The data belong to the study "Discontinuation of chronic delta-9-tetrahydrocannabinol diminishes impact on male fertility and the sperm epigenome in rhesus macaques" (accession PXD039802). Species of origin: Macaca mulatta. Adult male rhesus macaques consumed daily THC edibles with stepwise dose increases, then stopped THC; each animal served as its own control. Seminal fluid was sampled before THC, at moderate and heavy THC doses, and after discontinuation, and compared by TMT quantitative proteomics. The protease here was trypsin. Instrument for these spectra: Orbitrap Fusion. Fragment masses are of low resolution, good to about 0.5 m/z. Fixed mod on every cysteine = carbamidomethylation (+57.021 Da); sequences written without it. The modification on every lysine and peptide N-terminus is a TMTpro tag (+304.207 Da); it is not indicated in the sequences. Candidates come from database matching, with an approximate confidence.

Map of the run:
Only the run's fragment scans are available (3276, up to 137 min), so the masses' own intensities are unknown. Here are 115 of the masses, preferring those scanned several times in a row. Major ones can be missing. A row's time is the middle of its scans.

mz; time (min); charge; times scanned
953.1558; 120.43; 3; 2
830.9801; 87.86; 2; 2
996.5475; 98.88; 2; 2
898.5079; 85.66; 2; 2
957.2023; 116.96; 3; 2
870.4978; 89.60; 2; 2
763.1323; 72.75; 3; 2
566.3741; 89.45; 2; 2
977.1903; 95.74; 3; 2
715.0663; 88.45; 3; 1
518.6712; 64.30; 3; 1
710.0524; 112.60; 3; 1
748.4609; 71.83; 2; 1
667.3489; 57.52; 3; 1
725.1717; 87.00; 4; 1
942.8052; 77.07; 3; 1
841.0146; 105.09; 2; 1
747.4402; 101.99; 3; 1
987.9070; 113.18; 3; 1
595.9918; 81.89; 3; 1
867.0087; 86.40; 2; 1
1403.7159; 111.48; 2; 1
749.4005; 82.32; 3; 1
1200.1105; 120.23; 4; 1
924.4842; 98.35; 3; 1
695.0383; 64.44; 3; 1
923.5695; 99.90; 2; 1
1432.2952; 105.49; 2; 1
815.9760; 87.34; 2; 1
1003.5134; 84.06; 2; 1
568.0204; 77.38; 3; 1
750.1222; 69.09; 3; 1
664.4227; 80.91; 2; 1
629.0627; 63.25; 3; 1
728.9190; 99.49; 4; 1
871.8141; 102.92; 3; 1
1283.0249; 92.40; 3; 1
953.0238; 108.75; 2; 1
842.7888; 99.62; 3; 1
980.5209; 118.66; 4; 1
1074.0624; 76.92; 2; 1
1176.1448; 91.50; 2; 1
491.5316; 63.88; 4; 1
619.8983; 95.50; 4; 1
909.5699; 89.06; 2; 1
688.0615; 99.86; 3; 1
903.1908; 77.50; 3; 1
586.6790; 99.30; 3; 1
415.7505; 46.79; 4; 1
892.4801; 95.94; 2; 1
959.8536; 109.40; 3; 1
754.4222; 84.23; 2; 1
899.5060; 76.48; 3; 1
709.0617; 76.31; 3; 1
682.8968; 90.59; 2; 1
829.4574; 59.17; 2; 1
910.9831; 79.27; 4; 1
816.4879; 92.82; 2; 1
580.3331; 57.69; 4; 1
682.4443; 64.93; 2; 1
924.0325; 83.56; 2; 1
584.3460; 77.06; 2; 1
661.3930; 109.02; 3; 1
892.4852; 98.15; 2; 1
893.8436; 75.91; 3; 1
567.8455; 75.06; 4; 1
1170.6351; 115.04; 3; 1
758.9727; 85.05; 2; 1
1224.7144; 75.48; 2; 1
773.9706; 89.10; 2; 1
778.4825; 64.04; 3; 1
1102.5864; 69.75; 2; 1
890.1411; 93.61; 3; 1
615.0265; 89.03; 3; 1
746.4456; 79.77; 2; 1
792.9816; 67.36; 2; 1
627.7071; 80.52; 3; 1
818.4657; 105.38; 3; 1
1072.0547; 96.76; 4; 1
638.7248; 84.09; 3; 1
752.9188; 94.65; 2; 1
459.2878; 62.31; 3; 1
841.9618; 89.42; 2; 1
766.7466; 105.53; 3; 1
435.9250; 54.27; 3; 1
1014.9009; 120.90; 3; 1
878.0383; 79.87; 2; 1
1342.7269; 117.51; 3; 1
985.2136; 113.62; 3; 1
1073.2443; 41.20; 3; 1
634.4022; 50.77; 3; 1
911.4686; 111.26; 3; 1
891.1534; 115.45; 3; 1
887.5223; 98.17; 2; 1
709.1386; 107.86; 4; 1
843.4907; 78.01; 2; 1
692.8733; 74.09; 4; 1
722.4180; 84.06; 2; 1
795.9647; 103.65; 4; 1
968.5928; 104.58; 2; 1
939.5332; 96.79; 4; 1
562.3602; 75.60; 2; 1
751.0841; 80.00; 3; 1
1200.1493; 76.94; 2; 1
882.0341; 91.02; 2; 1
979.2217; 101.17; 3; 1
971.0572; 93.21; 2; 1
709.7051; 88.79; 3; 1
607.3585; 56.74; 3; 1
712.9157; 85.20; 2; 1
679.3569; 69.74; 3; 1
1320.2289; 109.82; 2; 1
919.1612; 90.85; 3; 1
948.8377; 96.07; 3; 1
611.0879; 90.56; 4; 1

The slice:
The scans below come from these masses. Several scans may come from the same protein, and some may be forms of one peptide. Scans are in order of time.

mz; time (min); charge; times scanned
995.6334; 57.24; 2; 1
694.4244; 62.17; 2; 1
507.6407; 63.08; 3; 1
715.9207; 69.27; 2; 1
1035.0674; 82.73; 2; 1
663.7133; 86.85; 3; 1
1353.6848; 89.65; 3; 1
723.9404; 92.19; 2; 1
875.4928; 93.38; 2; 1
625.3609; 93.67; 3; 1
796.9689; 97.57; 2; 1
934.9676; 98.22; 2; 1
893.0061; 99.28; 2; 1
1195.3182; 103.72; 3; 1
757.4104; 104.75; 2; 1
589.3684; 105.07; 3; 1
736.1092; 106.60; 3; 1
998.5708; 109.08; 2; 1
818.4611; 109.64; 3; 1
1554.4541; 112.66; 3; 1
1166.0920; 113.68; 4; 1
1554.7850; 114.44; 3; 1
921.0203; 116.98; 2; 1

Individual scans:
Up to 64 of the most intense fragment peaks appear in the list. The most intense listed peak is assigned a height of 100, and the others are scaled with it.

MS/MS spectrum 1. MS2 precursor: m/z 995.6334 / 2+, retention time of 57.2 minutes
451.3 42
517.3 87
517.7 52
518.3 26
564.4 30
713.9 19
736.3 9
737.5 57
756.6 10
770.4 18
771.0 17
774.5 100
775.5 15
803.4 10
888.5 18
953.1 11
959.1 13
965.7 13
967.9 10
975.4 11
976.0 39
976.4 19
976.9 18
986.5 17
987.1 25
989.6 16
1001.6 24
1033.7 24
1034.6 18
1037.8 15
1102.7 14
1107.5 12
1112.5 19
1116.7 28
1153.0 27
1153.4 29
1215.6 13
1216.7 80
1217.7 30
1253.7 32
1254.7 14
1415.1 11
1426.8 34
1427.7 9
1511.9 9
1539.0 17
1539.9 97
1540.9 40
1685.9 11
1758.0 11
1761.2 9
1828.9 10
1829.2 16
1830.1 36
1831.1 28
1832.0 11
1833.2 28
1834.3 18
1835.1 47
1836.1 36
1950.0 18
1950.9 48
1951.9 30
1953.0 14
ID: KHDLNPLIK (confidence 99%)
Explained peaks:
451.3 42 y1
517.3 87 n/a
517.7 52 n/a
518.3 26 n/a
564.4 30 y2
713.9 19 b7^2+
736.3 9 n/a
737.5 57 b1
756.6 10 n/a
770.4 18 b8^2+
771.0 17 n/a
774.5 100 y4
775.5 15 y4 isotope
803.4 10 n/a
888.5 18 y5
953.1 11 n/a
959.1 13 n/a
965.7 13 n/a
967.9 10 n/a
975.4 11 n/a
976.0 39 n/a
976.4 19 n/a
976.9 18 n/a
986.5 17 p-H2O^2+
987.1 25 n/a
989.6 16 b3
1001.6 24 y6
1033.7 24 n/a
1034.6 18 n/a
1037.8 15 n/a
1102.7 14 b4
1107.5 12 n/a
1112.5 19 n/a
1116.7 28 y7
1153.0 27 n/a
1153.4 29 n/a
1215.6 13 n/a
1216.7 80 b5
1217.7 30 b5 isotope
1253.7 32 y8
1254.7 14 y8 isotope
1415.1 11 n/a
1426.8 34 b7
1427.7 9 b7 isotope
1511.9 9 a8
1539.0 17 n/a
1539.9 97 b8
1540.9 40 b8 isotope
1685.9 11 n/a
1758.0 11 n/a
1761.2 9 n/a
1828.9 10 n/a
1829.2 16 n/a
1830.1 36 n/a
1831.1 28 n/a
1832.0 11 n/a
1833.2 28 n/a
1834.3 18 n/a
1835.1 47 n/a
1836.1 36 n/a
1950.0 18 n/a
1950.9 48 n/a
1951.9 30 n/a
1953.0 14 n/a

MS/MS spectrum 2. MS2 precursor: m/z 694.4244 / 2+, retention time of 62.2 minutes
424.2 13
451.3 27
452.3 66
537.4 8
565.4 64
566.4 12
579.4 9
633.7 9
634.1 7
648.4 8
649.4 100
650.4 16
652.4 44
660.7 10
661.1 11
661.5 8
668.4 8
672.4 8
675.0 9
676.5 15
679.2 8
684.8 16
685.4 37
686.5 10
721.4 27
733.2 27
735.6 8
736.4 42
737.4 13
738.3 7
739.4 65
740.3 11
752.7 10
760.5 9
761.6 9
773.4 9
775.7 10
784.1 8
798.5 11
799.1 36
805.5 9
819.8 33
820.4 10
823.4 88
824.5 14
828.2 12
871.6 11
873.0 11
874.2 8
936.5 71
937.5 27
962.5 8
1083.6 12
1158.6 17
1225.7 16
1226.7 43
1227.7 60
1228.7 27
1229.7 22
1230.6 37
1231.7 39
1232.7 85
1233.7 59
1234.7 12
ID: FISSPTK (confidence 99%)
Explained peaks:
424.2 13 a1
451.3 27 y1
452.3 66 b1
537.4 8 a2
565.4 64 b2
566.4 12 b2 isotope
579.4 9 n/a
633.7 9 n/a
634.1 7 n/a
648.4 8 n/a
649.4 100 y3
650.4 16 y3 isotope
652.4 44 b3
660.7 10 n/a
661.1 11 n/a
661.5 8 n/a
668.4 8 n/a
672.4 8 n/a
675.0 9 n/a
676.5 15 n/a
679.2 8 n/a
684.8 16 n/a
685.4 37 p-H2O^2+
686.5 10 n/a
721.4 27 b4-H2O
733.2 27 n/a
735.6 8 n/a
736.4 42 y4
737.4 13 y4 isotope
738.3 7 n/a
739.4 65 b4
740.3 11 b4 isotope
752.7 10 n/a
760.5 9 n/a
761.6 9 n/a
773.4 9 n/a
775.7 10 n/a
784.1 8 n/a
798.5 11 n/a
799.1 36 n/a
805.5 9 y5-H2O
819.8 33 n/a
820.4 10 n/a
823.4 88 y5
824.5 14 y5 isotope
828.2 12 n/a
871.6 11 n/a
873.0 11 n/a
874.2 8 n/a
936.5 71 y6
937.5 27 n/a
962.5 8 n/a
1083.6 12 n/a
1158.6 17 n/a
1225.7 16 n/a
1226.7 43 n/a
1227.7 60 n/a
1228.7 27 n/a
1229.7 22 n/a
1230.6 37 n/a
1231.7 39 n/a
1232.7 85 n/a
1233.7 59 n/a
1234.7 12 n/a

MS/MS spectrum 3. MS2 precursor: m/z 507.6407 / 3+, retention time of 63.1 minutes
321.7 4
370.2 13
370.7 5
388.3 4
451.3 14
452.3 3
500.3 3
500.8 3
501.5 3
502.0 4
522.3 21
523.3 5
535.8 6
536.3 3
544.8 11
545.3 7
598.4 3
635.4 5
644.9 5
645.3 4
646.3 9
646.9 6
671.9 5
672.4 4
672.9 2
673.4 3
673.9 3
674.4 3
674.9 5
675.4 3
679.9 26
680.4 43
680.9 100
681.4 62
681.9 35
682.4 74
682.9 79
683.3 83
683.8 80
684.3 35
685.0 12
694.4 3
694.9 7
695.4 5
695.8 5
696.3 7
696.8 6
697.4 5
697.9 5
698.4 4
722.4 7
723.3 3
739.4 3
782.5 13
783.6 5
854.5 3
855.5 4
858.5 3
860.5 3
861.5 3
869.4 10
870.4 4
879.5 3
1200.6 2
ID: YRDFLAK (confidence 90%)
Explained peaks:
321.7 4 n/a
370.2 13 b3^2+
370.7 5 n/a
388.3 4 n/a
451.3 14 y1
452.3 3 y1 isotope
500.3 3 b5^2+
500.8 3 n/a
501.5 3 n/a
502.0 4 n/a
522.3 21 y2
523.3 5 y2 isotope
535.8 6 b6^2+
536.3 3 n/a
544.8 11 n/a
545.3 7 n/a
598.4 3 n/a
635.4 5 y3
644.9 5 n/a
645.3 4 n/a
646.3 9 n/a
646.9 6 n/a
671.9 5 n/a
672.4 4 n/a
672.9 2 n/a
673.4 3 n/a
673.9 3 n/a
674.4 3 n/a
674.9 5 n/a
675.4 3 n/a
679.9 26 n/a
680.4 43 n/a
680.9 100 n/a
681.4 62 n/a
681.9 35 n/a
682.4 74 n/a
682.9 79 n/a
683.3 83 n/a
683.8 80 n/a
684.3 35 n/a
685.0 12 n/a
694.4 3 n/a
694.9 7 n/a
695.4 5 n/a
695.8 5 n/a
696.3 7 n/a
696.8 6 n/a
697.4 5 n/a
697.9 5 n/a
698.4 4 n/a
722.4 7 b3-NH3
723.3 3 b3-NH3 isotope
739.4 3 b3
782.5 13 y4
783.6 5 y4 isotope
854.5 3 n/a
855.5 4 n/a
858.5 3 n/a
860.5 3 n/a
861.5 3 n/a
869.4 10 b4-NH3
870.4 4 b4-NH3 isotope
879.5 3 n/a
1200.6 2 n/a

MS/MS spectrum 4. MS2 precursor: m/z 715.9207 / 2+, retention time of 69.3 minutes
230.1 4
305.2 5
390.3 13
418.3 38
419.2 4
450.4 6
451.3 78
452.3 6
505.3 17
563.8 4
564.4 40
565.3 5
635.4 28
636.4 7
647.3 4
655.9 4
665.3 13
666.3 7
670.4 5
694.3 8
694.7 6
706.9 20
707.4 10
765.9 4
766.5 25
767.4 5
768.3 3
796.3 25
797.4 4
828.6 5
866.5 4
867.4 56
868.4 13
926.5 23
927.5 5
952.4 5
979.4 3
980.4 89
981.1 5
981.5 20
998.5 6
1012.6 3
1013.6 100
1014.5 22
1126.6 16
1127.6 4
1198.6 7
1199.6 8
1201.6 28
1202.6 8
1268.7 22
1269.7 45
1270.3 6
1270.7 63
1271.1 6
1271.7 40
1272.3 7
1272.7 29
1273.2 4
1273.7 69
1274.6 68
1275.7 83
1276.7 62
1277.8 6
ID: LSCMAIK (confidence 99%)
Explained peaks:
230.1 4 n/a
305.2 5 n/a
390.3 13 a1
418.3 38 b1
419.2 4 b1 isotope
450.4 6 n/a
451.3 78 y1
452.3 6 y1 isotope
505.3 17 b2
563.8 4 n/a
564.4 40 y2
565.3 5 y2 isotope
635.4 28 y3
636.4 7 y3 isotope
647.3 4 b3-H2O
655.9 4 n/a
665.3 13 b3
666.3 7 b3 isotope
670.4 5 n/a
694.3 8 n/a
694.7 6 n/a
706.9 20 p-H2O^2+
707.4 10 n/a
765.9 4 n/a
766.5 25 y4
767.4 5 y4 isotope
768.3 3 n/a
796.3 25 b4
797.4 4 b4 isotope
828.6 5 n/a
866.5 4 n/a
867.4 56 b5
868.4 13 b5 isotope
926.5 23 y5
927.5 5 y5 isotope
952.4 5 n/a
979.4 3 n/a
980.4 89 b6
981.1 5 n/a
981.5 20 n/a
998.5 6 n/a
1012.6 3 n/a
1013.6 100 y6
1014.5 22 y6 isotope
1126.6 16 n/a
1127.6 4 n/a
1198.6 7 n/a
1199.6 8 n/a
1201.6 28 n/a
1202.6 8 n/a
1268.7 22 n/a
1269.7 45 n/a
1270.3 6 n/a
1270.7 63 n/a
1271.1 6 n/a
1271.7 40 n/a
1272.3 7 n/a
1272.7 29 n/a
1273.2 4 n/a
1273.7 69 n/a
1274.6 68 n/a
1275.7 83 n/a
1276.7 62 n/a
1277.8 6 n/a

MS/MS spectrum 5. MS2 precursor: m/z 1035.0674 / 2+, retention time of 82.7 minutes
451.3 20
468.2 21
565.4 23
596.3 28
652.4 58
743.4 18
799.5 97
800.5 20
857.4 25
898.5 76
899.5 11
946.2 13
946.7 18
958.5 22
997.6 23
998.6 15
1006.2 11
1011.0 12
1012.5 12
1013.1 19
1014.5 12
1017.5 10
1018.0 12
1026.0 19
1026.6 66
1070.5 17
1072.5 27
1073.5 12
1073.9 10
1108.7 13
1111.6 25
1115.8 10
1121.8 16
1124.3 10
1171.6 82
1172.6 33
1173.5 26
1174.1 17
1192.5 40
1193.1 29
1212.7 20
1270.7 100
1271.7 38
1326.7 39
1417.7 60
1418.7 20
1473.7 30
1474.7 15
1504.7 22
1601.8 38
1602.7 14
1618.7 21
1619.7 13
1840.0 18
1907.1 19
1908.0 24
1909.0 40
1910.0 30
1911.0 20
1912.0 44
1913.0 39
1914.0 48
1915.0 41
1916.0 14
ID: YQFNTNVVFSNK (confidence 99%)
Explained peaks:
451.3 20 y1
468.2 21 b1
565.4 23 y2
596.3 28 b2
652.4 58 y3
743.4 18 b3
799.5 97 y4
800.5 20 y4 isotope
857.4 25 b4
898.5 76 y5
899.5 11 y5 isotope
946.2 13 n/a
946.7 18 n/a
958.5 22 b5
997.6 23 y6
998.6 15 y6 isotope
1006.2 11 n/a
1011.0 12 n/a
1012.5 12 n/a
1013.1 19 n/a
1014.5 12 n/a
1017.5 10 n/a
1018.0 12 n/a
1026.0 19 p-H2O^2+
1026.6 66 n/a
1070.5 17 n/a
1072.5 27 b6
1073.5 12 b6 isotope
1073.9 10 n/a
1108.7 13 n/a
1111.6 25 y7
1115.8 10 n/a
1121.8 16 n/a
1124.3 10 n/a
1171.6 82 b7
1172.6 33 b7 isotope
1173.5 26 n/a
1174.1 17 n/a
1192.5 40 n/a
1193.1 29 n/a
1212.7 20 y8
1270.7 100 b8
1271.7 38 b8 isotope
1326.7 39 y9
1417.7 60 b9
1418.7 20 b9 isotope
1473.7 30 y10
1474.7 15 y10 isotope
1504.7 22 b10
1601.8 38 y11
1602.7 14 y11 isotope
1618.7 21 b11
1619.7 13 b11 isotope
1840.0 18 n/a
1907.1 19 n/a
1908.0 24 n/a
1909.0 40 n/a
1910.0 30 n/a
1911.0 20 n/a
1912.0 44 n/a
1913.0 39 n/a
1914.0 48 n/a
1915.0 41 n/a
1916.0 14 n/a

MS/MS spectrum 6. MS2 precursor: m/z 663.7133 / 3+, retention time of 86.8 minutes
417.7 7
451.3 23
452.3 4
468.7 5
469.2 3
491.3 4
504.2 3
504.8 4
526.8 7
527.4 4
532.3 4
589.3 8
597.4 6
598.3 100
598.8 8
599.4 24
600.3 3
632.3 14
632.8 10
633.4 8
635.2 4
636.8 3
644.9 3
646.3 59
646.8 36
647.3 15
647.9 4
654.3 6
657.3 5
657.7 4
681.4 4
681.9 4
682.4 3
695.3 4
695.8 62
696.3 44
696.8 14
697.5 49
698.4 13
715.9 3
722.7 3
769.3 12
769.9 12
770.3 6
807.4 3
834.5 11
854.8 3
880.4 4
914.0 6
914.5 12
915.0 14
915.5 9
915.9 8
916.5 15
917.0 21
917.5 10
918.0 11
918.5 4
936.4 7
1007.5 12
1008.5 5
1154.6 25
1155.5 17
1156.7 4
ID: unassigned

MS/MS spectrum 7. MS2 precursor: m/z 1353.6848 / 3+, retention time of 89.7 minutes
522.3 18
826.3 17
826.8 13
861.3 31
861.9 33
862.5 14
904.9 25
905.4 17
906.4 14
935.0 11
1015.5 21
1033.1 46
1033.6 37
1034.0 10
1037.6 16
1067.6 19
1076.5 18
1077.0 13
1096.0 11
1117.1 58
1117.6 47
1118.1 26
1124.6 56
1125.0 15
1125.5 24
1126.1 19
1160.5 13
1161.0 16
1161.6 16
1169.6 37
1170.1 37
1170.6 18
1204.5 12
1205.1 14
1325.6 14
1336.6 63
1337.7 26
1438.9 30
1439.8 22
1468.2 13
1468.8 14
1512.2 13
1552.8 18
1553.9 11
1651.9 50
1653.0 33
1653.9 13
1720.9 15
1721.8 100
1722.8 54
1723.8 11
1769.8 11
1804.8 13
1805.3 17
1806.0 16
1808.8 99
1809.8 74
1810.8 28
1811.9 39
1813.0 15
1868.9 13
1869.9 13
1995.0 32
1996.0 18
ID: KYDFYINVCGPVSVSPCQPDSGACQVAK (confidence 99%)
Explained peaks:
522.3 18 y2
826.3 17 n/a
826.8 13 n/a
861.3 31 n/a
861.9 33 y13^2+
862.5 14 n/a
904.9 25 y14^2+
905.4 17 n/a
906.4 14 n/a
935.0 11 b10^2+
1015.5 21 b3
1033.1 46 b12^2+
1033.6 37 n/a
1034.0 10 n/a
1037.6 16 y7
1067.6 19 n/a
1076.5 18 b13^2+
1077.0 13 n/a
1096.0 11 y18^2+
1117.1 58 b14-H2O^2+
1117.6 47 n/a
1118.1 26 n/a
1124.6 56 y8
1125.0 15 y19^2+
1125.5 24 n/a
1126.1 19 b14^2+
1160.5 13 n/a
1161.0 16 n/a
1161.6 16 n/a
1169.6 37 b15^2+
1170.1 37 n/a
1170.6 18 n/a
1204.5 12 y20^2+
1205.1 14 n/a
1325.6 14 b5
1336.6 63 y10
1337.7 26 y10 isotope
1438.9 30 b6
1439.8 22 b6 isotope
1468.2 13 b20^2+
1468.8 14 n/a
1512.2 13 b21^2+
1552.8 18 b7
1553.9 11 b7 isotope
1651.9 50 b8
1653.0 33 b8 isotope
1653.9 13 n/a
1720.9 15 n/a
1721.8 100 y13
1722.8 54 y13 isotope
1723.8 11 n/a
1769.8 11 b26^2+
1804.8 13 n/a
1805.3 17 b27^2+
1806.0 16 n/a
1808.8 99 y14
1809.8 74 y14 isotope
1810.8 28 n/a
1811.9 39 b9
1813.0 15 b9 isotope
1868.9 13 b10
1869.9 13 b10 isotope
1995.0 32 y16
1996.0 18 y16 isotope

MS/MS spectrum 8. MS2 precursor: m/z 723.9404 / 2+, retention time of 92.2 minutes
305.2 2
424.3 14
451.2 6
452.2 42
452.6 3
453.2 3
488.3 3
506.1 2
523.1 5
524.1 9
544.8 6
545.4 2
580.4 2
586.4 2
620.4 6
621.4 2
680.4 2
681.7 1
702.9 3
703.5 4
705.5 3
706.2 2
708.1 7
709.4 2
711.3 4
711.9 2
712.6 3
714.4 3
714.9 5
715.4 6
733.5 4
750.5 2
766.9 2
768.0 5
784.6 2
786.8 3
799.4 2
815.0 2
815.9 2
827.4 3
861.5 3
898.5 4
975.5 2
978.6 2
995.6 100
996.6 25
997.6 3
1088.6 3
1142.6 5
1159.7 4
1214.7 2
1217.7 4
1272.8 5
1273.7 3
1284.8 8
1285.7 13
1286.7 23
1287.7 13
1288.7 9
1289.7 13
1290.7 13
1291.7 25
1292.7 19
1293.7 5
ID: FPALQNLALR (confidence 99%)
Explained peaks:
305.2 2 n/a
424.3 14 a1
451.2 6 n/a
452.2 42 b1
452.6 3 n/a
453.2 3 n/a
488.3 3 n/a
506.1 2 n/a
523.1 5 n/a
524.1 9 n/a
544.8 6 n/a
545.4 2 n/a
580.4 2 n/a
586.4 2 y5
620.4 6 b3
621.4 2 b3 isotope
680.4 2 n/a
681.7 1 n/a
702.9 3 n/a
703.5 4 n/a
705.5 3 a4
706.2 2 n/a
708.1 7 n/a
709.4 2 n/a
711.3 4 n/a
711.9 2 n/a
712.6 3 n/a
714.4 3 y6
714.9 5 p-H2O^2+
715.4 6 n/a
733.5 4 b4
750.5 2 n/a
766.9 2 n/a
768.0 5 n/a
784.6 2 n/a
786.8 3 n/a
799.4 2 n/a
815.0 2 n/a
815.9 2 n/a
827.4 3 y7
861.5 3 b5
898.5 4 y8
975.5 2 b6
978.6 2 y9-NH3
995.6 100 y9
996.6 25 y9 isotope
997.6 3 n/a
1088.6 3 b7
1142.6 5 b8-NH3
1159.7 4 b8
1214.7 2 n/a
1217.7 4 n/a
1272.8 5 b9
1273.7 3 b9 isotope
1284.8 8 n/a
1285.7 13 n/a
1286.7 23 n/a
1287.7 13 n/a
1288.7 9 n/a
1289.7 13 n/a
1290.7 13 n/a
1291.7 25 n/a
1292.7 19 n/a
1293.7 5 n/a

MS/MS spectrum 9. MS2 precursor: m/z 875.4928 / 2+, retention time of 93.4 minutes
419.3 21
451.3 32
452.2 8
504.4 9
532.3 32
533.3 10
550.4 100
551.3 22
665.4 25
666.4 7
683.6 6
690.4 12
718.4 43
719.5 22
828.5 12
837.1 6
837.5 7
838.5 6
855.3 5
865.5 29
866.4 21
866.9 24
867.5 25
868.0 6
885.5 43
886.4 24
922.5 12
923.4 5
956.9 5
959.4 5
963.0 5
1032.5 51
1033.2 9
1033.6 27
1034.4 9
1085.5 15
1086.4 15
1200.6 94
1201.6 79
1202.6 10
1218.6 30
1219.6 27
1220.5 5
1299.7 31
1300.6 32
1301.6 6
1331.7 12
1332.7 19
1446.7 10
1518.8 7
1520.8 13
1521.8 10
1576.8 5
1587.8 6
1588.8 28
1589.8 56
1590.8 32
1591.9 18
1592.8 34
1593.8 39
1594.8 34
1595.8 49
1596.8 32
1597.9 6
ID: NLWFGYDVK (confidence 99%)
Explained peaks:
419.3 21 b1
451.3 32 y1
452.2 8 y1 isotope
504.4 9 a2
532.3 32 b2
533.3 10 n/a
550.4 100 y2
551.3 22 y2 isotope
665.4 25 y3
666.4 7 n/a
683.6 6 n/a
690.4 12 a3
718.4 43 b3
719.5 22 b3 isotope
828.5 12 y4
837.1 6 n/a
837.5 7 a4
838.5 6 n/a
855.3 5 n/a
865.5 29 b4
866.4 21 n/a
866.9 24 n/a
867.5 25 n/a
868.0 6 n/a
885.5 43 y5
886.4 24 y5 isotope
922.5 12 b5
923.4 5 b5 isotope
956.9 5 n/a
959.4 5 n/a
963.0 5 n/a
1032.5 51 y6
1033.2 9 n/a
1033.6 27 n/a
1034.4 9 n/a
1085.5 15 b6
1086.4 15 n/a
1200.6 94 b7
1201.6 79 b7 isotope
1202.6 10 n/a
1218.6 30 y7
1219.6 27 y7 isotope
1220.5 5 n/a
1299.7 31 b8
1300.6 32 n/a
1301.6 6 n/a
1331.7 12 y8
1332.7 19 n/a
1446.7 10 n/a
1518.8 7 n/a
1520.8 13 n/a
1521.8 10 n/a
1576.8 5 n/a
1587.8 6 n/a
1588.8 28 n/a
1589.8 56 n/a
1590.8 32 n/a
1591.9 18 n/a
1592.8 34 n/a
1593.8 39 n/a
1594.8 34 n/a
1595.8 49 n/a
1596.8 32 n/a
1597.9 6 n/a

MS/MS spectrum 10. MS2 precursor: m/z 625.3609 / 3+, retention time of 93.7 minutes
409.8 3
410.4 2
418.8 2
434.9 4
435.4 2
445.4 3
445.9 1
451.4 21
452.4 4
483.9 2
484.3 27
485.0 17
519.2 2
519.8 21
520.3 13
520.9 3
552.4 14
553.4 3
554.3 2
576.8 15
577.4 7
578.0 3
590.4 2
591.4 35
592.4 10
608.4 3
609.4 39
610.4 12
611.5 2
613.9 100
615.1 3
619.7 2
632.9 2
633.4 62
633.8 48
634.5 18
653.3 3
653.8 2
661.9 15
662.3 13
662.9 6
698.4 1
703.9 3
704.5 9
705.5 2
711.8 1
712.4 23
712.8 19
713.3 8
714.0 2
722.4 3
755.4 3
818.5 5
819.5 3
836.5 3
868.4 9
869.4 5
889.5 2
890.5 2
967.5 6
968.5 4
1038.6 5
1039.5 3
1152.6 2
ID: GDMFLVANLGTK (confidence 99%)
Explained peaks:
409.8 3 n/a
410.4 2 n/a
418.8 2 n/a
434.9 4 n/a
435.4 2 n/a
445.4 3 n/a
445.9 1 n/a
451.4 21 y1
452.4 4 y1 isotope
483.9 2 n/a
484.3 27 b6^2+
485.0 17 n/a
519.2 2 n/a
519.8 21 b7^2+
520.3 13 n/a
520.9 3 n/a
552.4 14 y2
553.4 3 y2 isotope
554.3 2 n/a
576.8 15 b8^2+
577.4 7 n/a
578.0 3 n/a
590.4 2 n/a
591.4 35 y3-H2O
592.4 10 y3-H2O isotope
608.4 3 b3
609.4 39 y3
610.4 12 y3 isotope
611.5 2 n/a
613.9 100 n/a
615.1 3 n/a
619.7 2 n/a
632.9 2 n/a
633.4 62 b9^2+
633.8 48 n/a
634.5 18 n/a
653.3 3 n/a
653.8 2 n/a
661.9 15 b10^2+
662.3 13 n/a
662.9 6 n/a
698.4 1 n/a
703.9 3 n/a
704.5 9 y4-H2O
705.5 2 y4-H2O isotope
711.8 1 n/a
712.4 23 b11^2+
712.8 19 n/a
713.3 8 n/a
714.0 2 n/a
722.4 3 y4
755.4 3 b4
818.5 5 y5-H2O
819.5 3 n/a
836.5 3 y5
868.4 9 b5
869.4 5 b5 isotope
889.5 2 n/a
890.5 2 n/a
967.5 6 b6
968.5 4 b6 isotope
1038.6 5 b7
1039.5 3 b7 isotope
1152.6 2 b8

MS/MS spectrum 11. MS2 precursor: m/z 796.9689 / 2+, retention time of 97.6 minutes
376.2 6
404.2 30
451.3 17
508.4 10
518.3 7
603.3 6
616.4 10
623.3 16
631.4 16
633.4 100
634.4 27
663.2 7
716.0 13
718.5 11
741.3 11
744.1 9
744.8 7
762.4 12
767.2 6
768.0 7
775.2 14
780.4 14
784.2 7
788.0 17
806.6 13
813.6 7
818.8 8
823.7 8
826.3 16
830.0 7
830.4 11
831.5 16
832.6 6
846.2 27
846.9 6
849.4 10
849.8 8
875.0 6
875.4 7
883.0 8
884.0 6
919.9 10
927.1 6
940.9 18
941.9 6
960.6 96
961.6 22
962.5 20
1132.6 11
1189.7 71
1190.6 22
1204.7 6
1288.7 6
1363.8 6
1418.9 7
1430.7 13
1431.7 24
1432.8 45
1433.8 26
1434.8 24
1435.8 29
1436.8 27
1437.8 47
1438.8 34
ID: VGGLSLEPFLTR (confidence 99%)
Explained peaks:
376.2 6 a1
404.2 30 b1
451.3 17 n/a
508.4 10 n/a
518.3 7 n/a
603.3 6 n/a
616.4 10 y5-NH3
623.3 16 n/a
631.4 16 b4
633.4 100 y5
634.4 27 y5 isotope
663.2 7 n/a
716.0 13 n/a
718.5 11 b5
741.3 11 n/a
744.1 9 n/a
744.8 7 n/a
762.4 12 y6
767.2 6 n/a
768.0 7 n/a
775.2 14 n/a
780.4 14 n/a
784.2 7 n/a
788.0 17 p-H2O^2+
806.6 13 n/a
813.6 7 b6-H2O
818.8 8 n/a
823.7 8 n/a
826.3 16 n/a
830.0 7 n/a
830.4 11 n/a
831.5 16 b6
832.6 6 b6 isotope
846.2 27 n/a
846.9 6 n/a
849.4 10 n/a
849.8 8 n/a
875.0 6 n/a
875.4 7 y7
883.0 8 n/a
884.0 6 n/a
919.9 10 n/a
927.1 6 n/a
940.9 18 n/a
941.9 6 n/a
960.6 96 b7
961.6 22 b7 isotope
962.5 20 y8
1132.6 11 y10
1189.7 71 y11
1190.6 22 y11 isotope
1204.7 6 b9
1288.7 6 n/a
1363.8 6 n/a
1418.9 7 b11
1430.7 13 n/a
1431.7 24 n/a
1432.8 45 n/a
1433.8 26 n/a
1434.8 24 n/a
1435.8 29 n/a
1436.8 27 n/a
1437.8 47 n/a
1438.8 34 n/a

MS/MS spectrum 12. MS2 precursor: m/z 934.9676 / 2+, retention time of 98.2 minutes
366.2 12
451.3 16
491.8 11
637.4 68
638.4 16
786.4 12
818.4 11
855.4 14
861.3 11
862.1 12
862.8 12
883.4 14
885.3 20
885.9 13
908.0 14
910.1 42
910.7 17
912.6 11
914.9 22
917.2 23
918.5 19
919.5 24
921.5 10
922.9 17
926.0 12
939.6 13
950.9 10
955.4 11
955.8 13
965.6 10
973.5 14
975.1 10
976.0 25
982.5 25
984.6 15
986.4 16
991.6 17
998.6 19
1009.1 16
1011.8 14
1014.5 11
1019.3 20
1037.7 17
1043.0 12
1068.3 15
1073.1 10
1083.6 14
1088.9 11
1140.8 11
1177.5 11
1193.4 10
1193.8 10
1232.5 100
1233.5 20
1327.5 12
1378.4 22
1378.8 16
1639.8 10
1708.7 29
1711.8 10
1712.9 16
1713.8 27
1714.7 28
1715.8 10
ID: WSNYMMDWK (confidence 99%)
Explained peaks:
366.2 12 n/a
451.3 16 y1
491.8 11 n/a
637.4 68 y2
638.4 16 y2 isotope
786.4 12 n/a
818.4 11 n/a
855.4 14 b4
861.3 11 n/a
862.1 12 n/a
862.8 12 n/a
883.4 14 y4
885.3 20 n/a
885.9 13 n/a
908.0 14 n/a
910.1 42 n/a
910.7 17 n/a
912.6 11 n/a
914.9 22 n/a
917.2 23 n/a
918.5 19 n/a
919.5 24 n/a
921.5 10 n/a
922.9 17 n/a
926.0 12 p-H2O^2+
939.6 13 n/a
950.9 10 n/a
955.4 11 n/a
955.8 13 n/a
965.6 10 n/a
973.5 14 n/a
975.1 10 n/a
976.0 25 n/a
982.5 25 n/a
984.6 15 n/a
986.4 16 b5
991.6 17 n/a
998.6 19 n/a
1009.1 16 n/a
1011.8 14 n/a
1014.5 11 y5
1019.3 20 n/a
1037.7 17 n/a
1043.0 12 n/a
1068.3 15 n/a
1073.1 10 n/a
1083.6 14 n/a
1088.9 11 n/a
1140.8 11 n/a
1177.5 11 y6
1193.4 10 n/a
1193.8 10 n/a
1232.5 100 b7
1233.5 20 b7 isotope
1327.5 12 n/a
1378.4 22 n/a
1378.8 16 n/a
1639.8 10 n/a
1708.7 29 n/a
1711.8 10 n/a
1712.9 16 n/a
1713.8 27 n/a
1714.7 28 n/a
1715.8 10 n/a

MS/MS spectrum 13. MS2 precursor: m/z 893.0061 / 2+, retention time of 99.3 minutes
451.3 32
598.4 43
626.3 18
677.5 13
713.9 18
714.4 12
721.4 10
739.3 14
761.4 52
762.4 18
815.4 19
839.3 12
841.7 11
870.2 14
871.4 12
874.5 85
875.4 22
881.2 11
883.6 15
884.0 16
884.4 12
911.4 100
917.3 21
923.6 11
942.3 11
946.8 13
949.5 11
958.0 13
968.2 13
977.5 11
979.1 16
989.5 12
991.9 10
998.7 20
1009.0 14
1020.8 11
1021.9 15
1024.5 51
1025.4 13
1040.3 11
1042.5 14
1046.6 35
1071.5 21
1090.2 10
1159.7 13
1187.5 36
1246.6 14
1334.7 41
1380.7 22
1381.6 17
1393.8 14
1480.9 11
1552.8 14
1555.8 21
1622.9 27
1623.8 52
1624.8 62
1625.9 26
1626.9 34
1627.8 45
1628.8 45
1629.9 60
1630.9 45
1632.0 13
ID: SFSLGDIYFK (confidence 99%)
Explained peaks:
451.3 32 y1
598.4 43 y2
626.3 18 b3
677.5 13 n/a
713.9 18 n/a
714.4 12 n/a
721.4 10 b4-H2O
739.3 14 b4
761.4 52 y3
762.4 18 y3 isotope
815.4 19 n/a
839.3 12 n/a
841.7 11 n/a
870.2 14 n/a
871.4 12 n/a
874.5 85 y4
875.4 22 y4 isotope
881.2 11 n/a
883.6 15 n/a
884.0 16 p-H2O^2+
884.4 12 n/a
911.4 100 b6
917.3 21 n/a
923.6 11 n/a
942.3 11 n/a
946.8 13 n/a
949.5 11 n/a
958.0 13 n/a
968.2 13 n/a
977.5 11 n/a
979.1 16 n/a
989.5 12 y5
991.9 10 n/a
998.7 20 n/a
1009.0 14 n/a
1020.8 11 n/a
1021.9 15 n/a
1024.5 51 b7
1025.4 13 b7 isotope
1040.3 11 n/a
1042.5 14 n/a
1046.6 35 y6
1071.5 21 n/a
1090.2 10 n/a
1159.7 13 y7
1187.5 36 b8
1246.6 14 y8
1334.7 41 b9
1380.7 22 n/a
1381.6 17 n/a
1393.8 14 y9
1480.9 11 n/a
1552.8 14 n/a
1555.8 21 n/a
1622.9 27 n/a
1623.8 52 n/a
1624.8 62 n/a
1625.9 26 n/a
1626.9 34 n/a
1627.8 45 n/a
1628.8 45 n/a
1629.9 60 n/a
1630.9 45 n/a
1632.0 13 n/a

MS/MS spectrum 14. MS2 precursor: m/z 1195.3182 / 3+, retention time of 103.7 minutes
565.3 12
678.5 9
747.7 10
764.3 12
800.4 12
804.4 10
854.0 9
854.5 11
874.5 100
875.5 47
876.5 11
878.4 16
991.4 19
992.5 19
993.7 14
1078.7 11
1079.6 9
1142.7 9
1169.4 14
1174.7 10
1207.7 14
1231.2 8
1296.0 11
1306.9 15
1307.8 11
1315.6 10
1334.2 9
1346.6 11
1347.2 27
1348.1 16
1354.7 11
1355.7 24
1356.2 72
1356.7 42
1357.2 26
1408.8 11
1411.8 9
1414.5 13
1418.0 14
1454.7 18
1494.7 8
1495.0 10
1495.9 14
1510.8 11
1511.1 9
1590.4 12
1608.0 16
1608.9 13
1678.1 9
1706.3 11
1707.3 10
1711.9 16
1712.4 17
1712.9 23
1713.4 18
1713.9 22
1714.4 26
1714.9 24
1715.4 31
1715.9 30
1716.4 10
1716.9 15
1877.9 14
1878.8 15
ID: TTQENISFENMYDVLSTKPVLNK (confidence 99%)
Explained peaks:
565.3 12 y2
678.5 9 y3
747.7 10 n/a
764.3 12 b4
800.4 12 b11^2+
804.4 10 n/a
854.0 9 y10^2+
854.5 11 n/a
874.5 100 y5
875.5 47 y5 isotope
876.5 11 n/a
878.4 16 b5
991.4 19 b6
992.5 19 n/a
993.7 14 n/a
1078.7 11 b7
1079.6 9 b7 isotope
1142.7 9 n/a
1169.4 14 n/a
1174.7 10 n/a
1207.7 14 b8-H2O
1231.2 8 n/a
1296.0 11 n/a
1306.9 15 y6
1307.8 11 y6 isotope
1315.6 10 n/a
1334.2 9 n/a
1346.6 11 n/a
1347.2 27 n/a
1348.1 16 n/a
1354.7 11 b9
1355.7 24 b18^2+
1356.2 72 n/a
1356.7 42 n/a
1357.2 26 n/a
1408.8 11 n/a
1411.8 9 n/a
1414.5 13 n/a
1418.0 14 n/a
1454.7 18 n/a
1494.7 8 n/a
1495.0 10 y8
1495.9 14 n/a
1510.8 11 b21^2+
1511.1 9 n/a
1590.4 12 n/a
1608.0 16 y9
1608.9 13 y9 isotope
1678.1 9 n/a
1706.3 11 n/a
1707.3 10 n/a
1711.9 16 n/a
1712.4 17 n/a
1712.9 23 n/a
1713.4 18 n/a
1713.9 22 n/a
1714.4 26 n/a
1714.9 24 n/a
1715.4 31 n/a
1715.9 30 n/a
1716.4 10 n/a
1716.9 15 n/a
1877.9 14 b13
1878.8 15 b13 isotope

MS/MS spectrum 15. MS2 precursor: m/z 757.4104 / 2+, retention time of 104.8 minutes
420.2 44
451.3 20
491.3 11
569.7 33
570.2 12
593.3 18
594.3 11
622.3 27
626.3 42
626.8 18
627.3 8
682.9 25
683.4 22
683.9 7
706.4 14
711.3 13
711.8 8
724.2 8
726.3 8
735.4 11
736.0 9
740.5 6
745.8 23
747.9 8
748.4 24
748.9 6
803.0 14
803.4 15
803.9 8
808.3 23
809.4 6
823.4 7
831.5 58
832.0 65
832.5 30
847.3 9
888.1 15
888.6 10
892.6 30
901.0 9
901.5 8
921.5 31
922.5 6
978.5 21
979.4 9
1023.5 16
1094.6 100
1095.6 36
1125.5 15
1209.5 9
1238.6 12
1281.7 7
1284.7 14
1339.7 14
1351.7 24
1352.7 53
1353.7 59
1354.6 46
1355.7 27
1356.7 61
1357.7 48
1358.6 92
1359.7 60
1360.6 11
ID: DAMWIGFLTR (confidence 99%)
Explained peaks:
420.2 44 b1
451.3 20 n/a
491.3 11 b2
569.7 33 n/a
570.2 12 n/a
593.3 18 y5
594.3 11 n/a
622.3 27 b3
626.3 42 n/a
626.8 18 n/a
627.3 8 n/a
682.9 25 n/a
683.4 22 n/a
683.9 7 n/a
706.4 14 y6
711.3 13 n/a
711.8 8 n/a
724.2 8 n/a
726.3 8 n/a
735.4 11 n/a
736.0 9 n/a
740.5 6 n/a
745.8 23 n/a
747.9 8 n/a
748.4 24 p-H2O^2+
748.9 6 n/a
803.0 14 n/a
803.4 15 n/a
803.9 8 n/a
808.3 23 b4
809.4 6 b4 isotope
823.4 7 n/a
831.5 58 n/a
832.0 65 n/a
832.5 30 n/a
847.3 9 n/a
888.1 15 n/a
888.6 10 n/a
892.6 30 y7
901.0 9 n/a
901.5 8 n/a
921.5 31 b5
922.5 6 b5 isotope
978.5 21 b6
979.4 9 b6 isotope
1023.5 16 y8
1094.6 100 y9
1095.6 36 y9 isotope
1125.5 15 b7
1209.5 9 n/a
1238.6 12 b8
1281.7 7 n/a
1284.7 14 n/a
1339.7 14 b9
1351.7 24 n/a
1352.7 53 n/a
1353.7 59 n/a
1354.6 46 n/a
1355.7 27 n/a
1356.7 61 n/a
1357.7 48 n/a
1358.6 92 n/a
1359.7 60 n/a
1360.6 11 n/a

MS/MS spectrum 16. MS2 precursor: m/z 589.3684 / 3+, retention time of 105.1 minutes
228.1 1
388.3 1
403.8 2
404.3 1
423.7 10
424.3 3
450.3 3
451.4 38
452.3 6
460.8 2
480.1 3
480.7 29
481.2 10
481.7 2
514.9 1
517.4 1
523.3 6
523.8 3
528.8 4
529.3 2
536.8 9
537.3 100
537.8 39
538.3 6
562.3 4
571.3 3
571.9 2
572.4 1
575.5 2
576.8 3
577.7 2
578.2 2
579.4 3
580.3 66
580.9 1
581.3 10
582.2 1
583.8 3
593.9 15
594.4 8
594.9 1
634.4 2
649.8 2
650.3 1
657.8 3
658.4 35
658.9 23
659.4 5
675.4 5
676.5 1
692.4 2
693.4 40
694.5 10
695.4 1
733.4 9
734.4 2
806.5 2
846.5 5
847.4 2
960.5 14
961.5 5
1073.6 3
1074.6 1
ID: VTEVLNILEK (confidence 99%)
Explained peaks:
228.1 1 n/a
388.3 1 n/a
403.8 2 n/a
404.3 1 n/a
423.7 10 b5^2+
424.3 3 n/a
450.3 3 n/a
451.4 38 y1
452.3 6 y1 isotope
460.8 2 y5^2+
480.1 3 n/a
480.7 29 b6^2+
481.2 10 n/a
481.7 2 n/a
514.9 1 n/a
517.4 1 n/a
523.3 6 n/a
523.8 3 n/a
528.8 4 n/a
529.3 2 n/a
536.8 9 n/a
537.3 100 b7^2+
537.8 39 n/a
538.3 6 n/a
562.3 4 y2-H2O
571.3 3 n/a
571.9 2 n/a
572.4 1 n/a
575.5 2 n/a
576.8 3 n/a
577.7 2 n/a
578.2 2 n/a
579.4 3 n/a
580.3 66 y2
580.9 1 n/a
581.3 10 n/a
582.2 1 n/a
583.8 3 n/a
593.9 15 b8^2+
594.4 8 n/a
594.9 1 n/a
634.4 2 b3
649.8 2 n/a
650.3 1 n/a
657.8 3 n/a
658.4 35 b9^2+
658.9 23 n/a
659.4 5 n/a
675.4 5 y3-H2O
676.5 1 y3-H2O isotope
692.4 2 n/a
693.4 40 y3
694.5 10 y3 isotope
695.4 1 n/a
733.4 9 b4
734.4 2 b4 isotope
806.5 2 n/a
846.5 5 b5
847.4 2 b5 isotope
960.5 14 b6
961.5 5 b6 isotope
1073.6 3 b7
1074.6 1 b7 isotope

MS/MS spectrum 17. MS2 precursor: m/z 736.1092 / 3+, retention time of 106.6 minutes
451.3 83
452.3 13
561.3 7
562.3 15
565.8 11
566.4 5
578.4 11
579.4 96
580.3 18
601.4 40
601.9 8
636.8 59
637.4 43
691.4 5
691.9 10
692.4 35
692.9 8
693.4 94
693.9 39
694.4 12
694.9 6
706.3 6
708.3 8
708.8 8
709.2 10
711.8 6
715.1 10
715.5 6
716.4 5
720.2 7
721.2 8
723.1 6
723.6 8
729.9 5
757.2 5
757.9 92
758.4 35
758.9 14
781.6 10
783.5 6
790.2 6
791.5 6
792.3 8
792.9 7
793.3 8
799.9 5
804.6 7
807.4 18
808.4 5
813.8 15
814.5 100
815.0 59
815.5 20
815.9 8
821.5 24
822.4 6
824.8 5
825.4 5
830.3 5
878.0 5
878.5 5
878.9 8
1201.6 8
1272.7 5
ID: M[Oxidation]NQLPLLAAIEIQK (confidence 99%)
Explained peaks:
451.3 83 y1
452.3 13 n/a
561.3 7 n/a
562.3 15 y2-NH3
565.8 11 b7^2+
566.4 5 b2
578.4 11 n/a
579.4 96 y2
580.3 18 y2 isotope
601.4 40 b8^2+
601.9 8 n/a
636.8 59 b9^2+
637.4 43 n/a
691.4 5 n/a
691.9 10 y10-NH3^2+ or y10-H2O^2+
692.4 35 y3
692.9 8 n/a
693.4 94 b10^2+
693.9 39 n/a
694.4 12 n/a
694.9 6 n/a
706.3 6 n/a
708.3 8 n/a
708.8 8 n/a
709.2 10 n/a
711.8 6 n/a
715.1 10 n/a
715.5 6 n/a
716.4 5 n/a
720.2 7 n/a
721.2 8 n/a
723.1 6 n/a
723.6 8 n/a
729.9 5 n/a
757.2 5 y11^2+
757.9 92 b11^2+
758.4 35 n/a
758.9 14 n/a
781.6 10 n/a
783.5 6 n/a
790.2 6 n/a
791.5 6 n/a
792.3 8 n/a
792.9 7 n/a
793.3 8 n/a
799.9 5 n/a
804.6 7 y4-NH3
807.4 18 b4
808.4 5 b4 isotope
813.8 15 n/a
814.5 100 b12^2+
815.0 59 n/a
815.5 20 n/a
815.9 8 n/a
821.5 24 y4
822.4 6 y4 isotope
824.8 5 n/a
825.4 5 n/a
830.3 5 n/a
878.0 5 n/a
878.5 5 n/a
878.9 8 n/a
1201.6 8 b8
1272.7 5 b9

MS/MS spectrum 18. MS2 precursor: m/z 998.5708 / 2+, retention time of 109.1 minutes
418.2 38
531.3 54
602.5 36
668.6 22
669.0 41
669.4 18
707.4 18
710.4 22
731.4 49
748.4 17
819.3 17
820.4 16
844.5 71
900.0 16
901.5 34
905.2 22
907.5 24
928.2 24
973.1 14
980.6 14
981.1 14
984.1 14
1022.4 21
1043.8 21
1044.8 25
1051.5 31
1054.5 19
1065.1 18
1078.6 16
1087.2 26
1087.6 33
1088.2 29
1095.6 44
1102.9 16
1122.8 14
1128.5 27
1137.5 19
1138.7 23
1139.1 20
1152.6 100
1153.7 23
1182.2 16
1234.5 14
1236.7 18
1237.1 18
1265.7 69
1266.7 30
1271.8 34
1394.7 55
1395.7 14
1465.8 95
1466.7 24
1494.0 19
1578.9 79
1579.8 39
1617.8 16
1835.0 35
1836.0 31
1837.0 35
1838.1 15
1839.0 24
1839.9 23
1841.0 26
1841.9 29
ID: LIAELGSTSITNLGFR (confidence 99%)
Explained peaks:
418.2 38 b1
531.3 54 b2
602.5 36 b3
668.6 22 n/a
669.0 41 n/a
669.4 18 n/a
707.4 18 y6
710.4 22 n/a
731.4 49 b4
748.4 17 n/a
819.3 17 n/a
820.4 16 y7
844.5 71 b5
900.0 16 n/a
901.5 34 b6
905.2 22 n/a
907.5 24 y8
928.2 24 n/a
973.1 14 n/a
980.6 14 n/a
981.1 14 n/a
984.1 14 n/a
1022.4 21 n/a
1043.8 21 n/a
1044.8 25 n/a
1051.5 31 n/a
1054.5 19 n/a
1065.1 18 n/a
1078.6 16 y10-NH3
1087.2 26 n/a
1087.6 33 n/a
1088.2 29 n/a
1095.6 44 y10
1102.9 16 n/a
1122.8 14 n/a
1128.5 27 n/a
1137.5 19 n/a
1138.7 23 n/a
1139.1 20 n/a
1152.6 100 y11
1153.7 23 y11 isotope
1182.2 16 n/a
1234.5 14 n/a
1236.7 18 n/a
1237.1 18 n/a
1265.7 69 y12
1266.7 30 y12 isotope
1271.8 34 b10-H2O
1394.7 55 y13
1395.7 14 y13 isotope
1465.8 95 y14
1466.7 24 y14 isotope
1494.0 19 n/a
1578.9 79 y15
1579.8 39 y15 isotope
1617.8 16 b13
1835.0 35 n/a
1836.0 31 n/a
1837.0 35 n/a
1838.1 15 n/a
1839.0 24 n/a
1839.9 23 n/a
1841.0 26 n/a
1841.9 29 n/a

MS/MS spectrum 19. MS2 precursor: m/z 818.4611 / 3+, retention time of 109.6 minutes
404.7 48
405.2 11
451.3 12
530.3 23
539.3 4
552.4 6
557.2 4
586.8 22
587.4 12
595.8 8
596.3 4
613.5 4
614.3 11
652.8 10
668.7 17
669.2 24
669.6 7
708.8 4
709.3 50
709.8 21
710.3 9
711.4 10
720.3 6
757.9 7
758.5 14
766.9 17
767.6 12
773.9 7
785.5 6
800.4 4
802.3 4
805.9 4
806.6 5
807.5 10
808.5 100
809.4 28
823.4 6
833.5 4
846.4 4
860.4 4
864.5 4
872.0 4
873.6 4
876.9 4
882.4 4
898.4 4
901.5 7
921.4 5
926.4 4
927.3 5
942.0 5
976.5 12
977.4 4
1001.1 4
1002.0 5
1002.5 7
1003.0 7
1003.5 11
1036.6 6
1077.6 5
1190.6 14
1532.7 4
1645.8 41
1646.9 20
ID: GPAPWYTINLDLPPYK (confidence 99%)
Explained peaks:
404.7 48 y4^2+
405.2 11 n/a
451.3 12 y1
530.3 23 b3
539.3 4 n/a
552.4 6 n/a
557.2 4 n/a
586.8 22 b8-H2O^2+
587.4 12 n/a
595.8 8 b8^2+
596.3 4 n/a
613.5 4 n/a
614.3 11 y2
652.8 10 b9^2+
668.7 17 n/a
669.2 24 n/a
669.6 7 n/a
708.8 4 n/a
709.3 50 b10^2+
709.8 21 n/a
710.3 9 n/a
711.4 10 y3
720.3 6 n/a
757.9 7 b11-H2O^2+
758.5 14 n/a
766.9 17 b11^2+
767.6 12 n/a
773.9 7 n/a
785.5 6 a5
800.4 4 n/a
802.3 4 n/a
805.9 4 n/a
806.6 5 n/a
807.5 10 n/a
808.5 100 y4
809.4 28 y4 isotope
823.4 6 b12^2+
833.5 4 n/a
846.4 4 n/a
860.4 4 n/a
864.5 4 n/a
872.0 4 b13^2+
873.6 4 n/a
876.9 4 n/a
882.4 4 n/a
898.4 4 n/a
901.5 7 n/a
921.4 5 y5
926.4 4 n/a
927.3 5 n/a
942.0 5 n/a
976.5 12 b6
977.4 4 b6 isotope
1001.1 4 n/a
1002.0 5 b15^2+
1002.5 7 n/a
1003.0 7 n/a
1003.5 11 n/a
1036.6 6 y6
1077.6 5 b7
1190.6 14 b8
1532.7 4 b11
1645.8 41 b12
1646.9 20 b12 isotope

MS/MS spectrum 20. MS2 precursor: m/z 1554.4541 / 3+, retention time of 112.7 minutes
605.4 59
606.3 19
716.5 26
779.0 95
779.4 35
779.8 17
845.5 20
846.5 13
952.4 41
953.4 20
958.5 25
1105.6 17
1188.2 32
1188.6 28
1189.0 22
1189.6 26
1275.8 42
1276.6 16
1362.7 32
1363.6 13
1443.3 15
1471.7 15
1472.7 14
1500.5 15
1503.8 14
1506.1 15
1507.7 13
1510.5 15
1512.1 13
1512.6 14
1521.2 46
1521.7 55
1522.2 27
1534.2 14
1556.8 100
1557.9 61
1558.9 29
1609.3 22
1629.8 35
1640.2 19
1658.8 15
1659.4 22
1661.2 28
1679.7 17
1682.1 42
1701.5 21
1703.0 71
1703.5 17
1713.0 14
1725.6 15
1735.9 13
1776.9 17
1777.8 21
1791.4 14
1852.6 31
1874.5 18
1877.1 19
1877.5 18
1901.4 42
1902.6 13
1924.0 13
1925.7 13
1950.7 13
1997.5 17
ID: SPVSGILFNDEM[Oxidation]DDFSSPSITNQFGVPPSPANFIQPGK (confidence 90%)
Explained peaks:
605.4 59 y3
606.3 19 y3 isotope
716.5 26 y4-NH3
779.0 95 y12^2+
779.4 35 n/a
779.8 17 n/a
845.5 20 b6
846.5 13 y5
952.4 41 n/a
953.4 20 n/a
958.5 25 b7
1105.6 17 b8
1188.2 32 n/a
1188.6 28 n/a
1189.0 22 n/a
1189.6 26 n/a
1275.8 42 y9
1276.6 16 y9 isotope
1362.7 32 y10
1363.6 13 y10 isotope
1443.3 15 n/a
1471.7 15 n/a
1472.7 14 n/a
1500.5 15 n/a
1503.8 14 b25^2+
1506.1 15 n/a
1507.7 13 n/a
1510.5 15 n/a
1512.1 13 n/a
1512.6 14 n/a
1521.2 46 n/a
1521.7 55 n/a
1522.2 27 n/a
1534.2 14 n/a
1556.8 100 y12
1557.9 61 y12 isotope
1558.9 29 n/a
1609.3 22 n/a
1629.8 35 n/a
1640.2 19 n/a
1658.8 15 n/a
1659.4 22 n/a
1661.2 28 n/a
1679.7 17 n/a
1682.1 42 n/a
1701.5 21 n/a
1703.0 71 n/a
1703.5 17 n/a
1713.0 14 y14
1725.6 15 n/a
1735.9 13 n/a
1776.9 17 n/a
1777.8 21 b31^2+
1791.4 14 n/a
1852.6 31 y31^2+
1874.5 18 n/a
1877.1 19 n/a
1877.5 18 n/a
1901.4 42 n/a
1902.6 13 n/a
1924.0 13 n/a
1925.7 13 n/a
1950.7 13 n/a
1997.5 17 n/a

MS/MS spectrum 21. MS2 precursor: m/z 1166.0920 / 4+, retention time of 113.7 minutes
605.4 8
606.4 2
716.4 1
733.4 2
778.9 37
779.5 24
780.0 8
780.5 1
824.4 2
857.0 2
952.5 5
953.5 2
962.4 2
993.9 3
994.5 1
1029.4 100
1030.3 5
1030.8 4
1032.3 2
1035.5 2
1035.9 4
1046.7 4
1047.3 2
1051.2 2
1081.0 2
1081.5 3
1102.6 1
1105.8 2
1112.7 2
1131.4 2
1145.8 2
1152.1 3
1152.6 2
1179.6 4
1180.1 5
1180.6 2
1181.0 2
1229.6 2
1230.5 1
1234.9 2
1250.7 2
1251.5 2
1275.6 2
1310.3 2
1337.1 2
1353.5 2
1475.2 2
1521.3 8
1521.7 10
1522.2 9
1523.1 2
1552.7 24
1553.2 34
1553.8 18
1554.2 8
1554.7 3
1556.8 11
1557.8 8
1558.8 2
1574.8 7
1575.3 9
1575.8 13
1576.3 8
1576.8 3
Same neutral mass as scan 20, in a different charge state. The peaks in common include scan 20's y3, y9, y12 and y12^2+.
ID: SPVSGILFNDEM[Oxidation]DDFSSPSITNQFGVPPSPANFIQPGK (confidence 90%)
Explained peaks:
605.4 8 y3
606.4 2 y3 isotope
716.4 1 n/a
733.4 2 n/a
778.9 37 y12^2+
779.5 24 n/a
780.0 8 n/a
780.5 1 n/a
824.4 2 n/a
857.0 2 n/a
952.5 5 n/a
953.5 2 n/a
962.4 2 n/a
993.9 3 n/a
994.5 1 n/a
1029.4 100 n/a
1030.3 5 n/a
1030.8 4 n/a
1032.3 2 n/a
1035.5 2 n/a
1035.9 4 n/a
1046.7 4 n/a
1047.3 2 n/a
1051.2 2 n/a
1081.0 2 n/a
1081.5 3 n/a
1102.6 1 n/a
1105.8 2 n/a
1112.7 2 n/a
1131.4 2 n/a
1145.8 2 n/a
1152.1 3 n/a
1152.6 2 n/a
1179.6 4 n/a
1180.1 5 n/a
1180.6 2 n/a
1181.0 2 n/a
1229.6 2 n/a
1230.5 1 n/a
1234.9 2 n/a
1250.7 2 n/a
1251.5 2 n/a
1275.6 2 y9
1310.3 2 n/a
1337.1 2 n/a
1353.5 2 n/a
1475.2 2 n/a
1521.3 8 n/a
1521.7 10 n/a
1522.2 9 n/a
1523.1 2 n/a
1552.7 24 n/a
1553.2 34 b26^2+
1553.8 18 n/a
1554.2 8 n/a
1554.7 3 n/a
1556.8 11 y12
1557.8 8 y12 isotope
1558.8 2 n/a
1574.8 7 n/a
1575.3 9 n/a
1575.8 13 n/a
1576.3 8 n/a
1576.8 3 n/a

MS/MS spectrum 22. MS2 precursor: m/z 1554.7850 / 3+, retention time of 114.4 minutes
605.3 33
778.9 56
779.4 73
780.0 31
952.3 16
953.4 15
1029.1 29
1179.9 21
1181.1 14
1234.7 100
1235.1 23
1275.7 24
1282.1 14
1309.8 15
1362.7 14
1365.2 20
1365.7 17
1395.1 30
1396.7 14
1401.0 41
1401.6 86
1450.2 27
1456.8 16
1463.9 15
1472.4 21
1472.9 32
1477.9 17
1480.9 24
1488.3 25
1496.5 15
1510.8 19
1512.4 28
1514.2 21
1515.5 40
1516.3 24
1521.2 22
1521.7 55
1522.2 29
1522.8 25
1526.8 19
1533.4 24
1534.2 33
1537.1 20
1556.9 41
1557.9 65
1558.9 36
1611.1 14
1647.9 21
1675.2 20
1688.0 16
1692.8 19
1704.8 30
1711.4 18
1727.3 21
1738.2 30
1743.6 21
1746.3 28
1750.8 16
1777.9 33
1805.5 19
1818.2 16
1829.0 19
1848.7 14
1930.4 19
ID: unassigned

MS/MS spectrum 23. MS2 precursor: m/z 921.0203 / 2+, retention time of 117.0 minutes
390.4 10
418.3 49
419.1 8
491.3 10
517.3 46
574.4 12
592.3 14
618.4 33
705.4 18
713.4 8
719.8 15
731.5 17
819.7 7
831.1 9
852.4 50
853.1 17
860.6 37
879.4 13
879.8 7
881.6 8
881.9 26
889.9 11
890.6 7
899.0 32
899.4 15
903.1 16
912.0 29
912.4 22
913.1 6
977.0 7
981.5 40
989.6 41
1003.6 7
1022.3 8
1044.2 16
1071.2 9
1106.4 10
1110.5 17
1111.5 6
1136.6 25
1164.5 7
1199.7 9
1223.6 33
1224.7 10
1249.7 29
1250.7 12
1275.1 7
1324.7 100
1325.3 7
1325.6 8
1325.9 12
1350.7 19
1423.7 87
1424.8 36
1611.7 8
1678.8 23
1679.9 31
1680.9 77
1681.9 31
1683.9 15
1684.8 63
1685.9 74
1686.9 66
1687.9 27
ID: LVTLEEFLTSTQR (confidence 99%)
Explained peaks:
390.4 10 a1
418.3 49 b1
419.1 8 n/a
491.3 10 y4
517.3 46 b2
574.4 12 y5-H2O
592.3 14 y5
618.4 33 b3
705.4 18 y6
713.4 8 b4-H2O
719.8 15 n/a
731.5 17 b4
819.7 7 n/a
831.1 9 n/a
852.4 50 y7
853.1 17 n/a
860.6 37 b5
879.4 13 n/a
879.8 7 n/a
881.6 8 n/a
881.9 26 n/a
889.9 11 n/a
890.6 7 n/a
899.0 32 n/a
899.4 15 n/a
903.1 16 n/a
912.0 29 p-H2O^2+
912.4 22 n/a
913.1 6 n/a
977.0 7 n/a
981.5 40 y8
989.6 41 b6
1003.6 7 n/a
1022.3 8 n/a
1044.2 16 n/a
1071.2 9 n/a
1106.4 10 n/a
1110.5 17 y9
1111.5 6 y9 isotope
1136.6 25 b7
1164.5 7 n/a
1199.7 9 n/a
1223.6 33 y10
1224.7 10 y10 isotope
1249.7 29 b8
1250.7 12 b8 isotope
1275.1 7 n/a
1324.7 100 y11
1325.3 7 n/a
1325.6 8 n/a
1325.9 12 n/a
1350.7 19 b9
1423.7 87 y12
1424.8 36 y12 isotope
1611.7 8 n/a
1678.8 23 n/a
1679.9 31 n/a
1680.9 77 n/a
1681.9 31 n/a
1683.9 15 n/a
1684.8 63 n/a
1685.9 74 n/a
1686.9 66 n/a
1687.9 27 n/a

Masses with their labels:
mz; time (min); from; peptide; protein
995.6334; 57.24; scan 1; KHDLNPLIK; IGF2R
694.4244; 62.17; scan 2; FISSPTK; IGF2R
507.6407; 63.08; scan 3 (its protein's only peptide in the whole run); YRDFLAK; ANG (rests on one peptide)
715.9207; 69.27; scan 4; LSCMAIK; BTD
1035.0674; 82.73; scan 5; YQFNTNVVFSNK; BTD
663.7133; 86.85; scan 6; not assigned; -
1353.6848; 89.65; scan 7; KYDFYINVCGPVSVSPCQPDSGACQVAK; IGF2R
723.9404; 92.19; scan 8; FPALQNLALR; Monocyte differentiation antigen CD14 (G7MUY7)
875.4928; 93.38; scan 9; NLWFGYDVK; Glutathione hydrolase (A0A5F7ZVA7)
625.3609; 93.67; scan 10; GDMFLVANLGTK; BTD
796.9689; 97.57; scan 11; VGGLSLEPFLTR; Monocyte differentiation antigen CD14 (G7MUY7)
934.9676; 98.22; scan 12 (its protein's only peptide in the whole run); WSNYMMDWK; BCHE (rests on one peptide)
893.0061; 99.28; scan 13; SFSLGDIYFK; IGF2R
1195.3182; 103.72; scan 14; TTQENISFENMYDVLSTKPVLNK; ASAH1
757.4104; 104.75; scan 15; DAMWIGFLTR; ASAH1
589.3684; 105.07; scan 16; VTEVLNILEK; LYPD4
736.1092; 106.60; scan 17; M[Oxidation]NQLPLLAAIEIQK; BTD
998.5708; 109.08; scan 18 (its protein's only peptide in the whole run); LIAELGSTSITNLGFR; FAM3C (rests on one peptide)
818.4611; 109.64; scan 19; GPAPWYTINLDLPPYK; ASAH1
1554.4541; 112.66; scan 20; SPVSGILFNDEM[Oxidation]DDFSSPSITNQFGVPPSPANFIQPGK; Glutathione hydrolase (A0A5F7ZVA7)
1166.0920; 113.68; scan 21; SPVSGILFNDEM[Oxidation]DDFSSPSITNQFGVPPSPANFIQPGK; Glutathione hydrolase (A0A5F7ZVA7)
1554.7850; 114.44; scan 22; not assigned; -
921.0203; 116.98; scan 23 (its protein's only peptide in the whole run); LVTLEEFLTSTQR; NUCB1 (rests on one peptide)

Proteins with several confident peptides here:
- Scans 1, 2, 7 and 13: 4 peptides of Cation-independent mannose-6-phosphate receptor (IGF2R, F6RDI1). These scans cover residues 183-191, 551-557, 656-683 and 2147-2156 of its 2491 residues.
- Scans 4, 5, 10 and 17: 4 peptides of Biotinidase (BTD, A0A1D5Q9Y5). These scans cover residues 188-206, 222-233 and 303-316 of its 573 residues.
- Scans 8 and 11: 2 peptides of Monocyte differentiation antigen CD14 (EGK_16922, G7MUY7). These scans cover residues 71-82 and 231-240 of its 385 residues.
- Scans 9, 20 and 21: 2 peptides of Glutathione hydrolase (LOC700936, A0A5F7ZVA7). These scans cover residues 405-442 and 483-491 of its 564 residues.
- Scans 14, 15 and 19: 3 peptides of Acid ceramidase (ASAH1, F6S5E6). These scans cover residues 61-76, 261-270 and 360-382 of its 411 residues.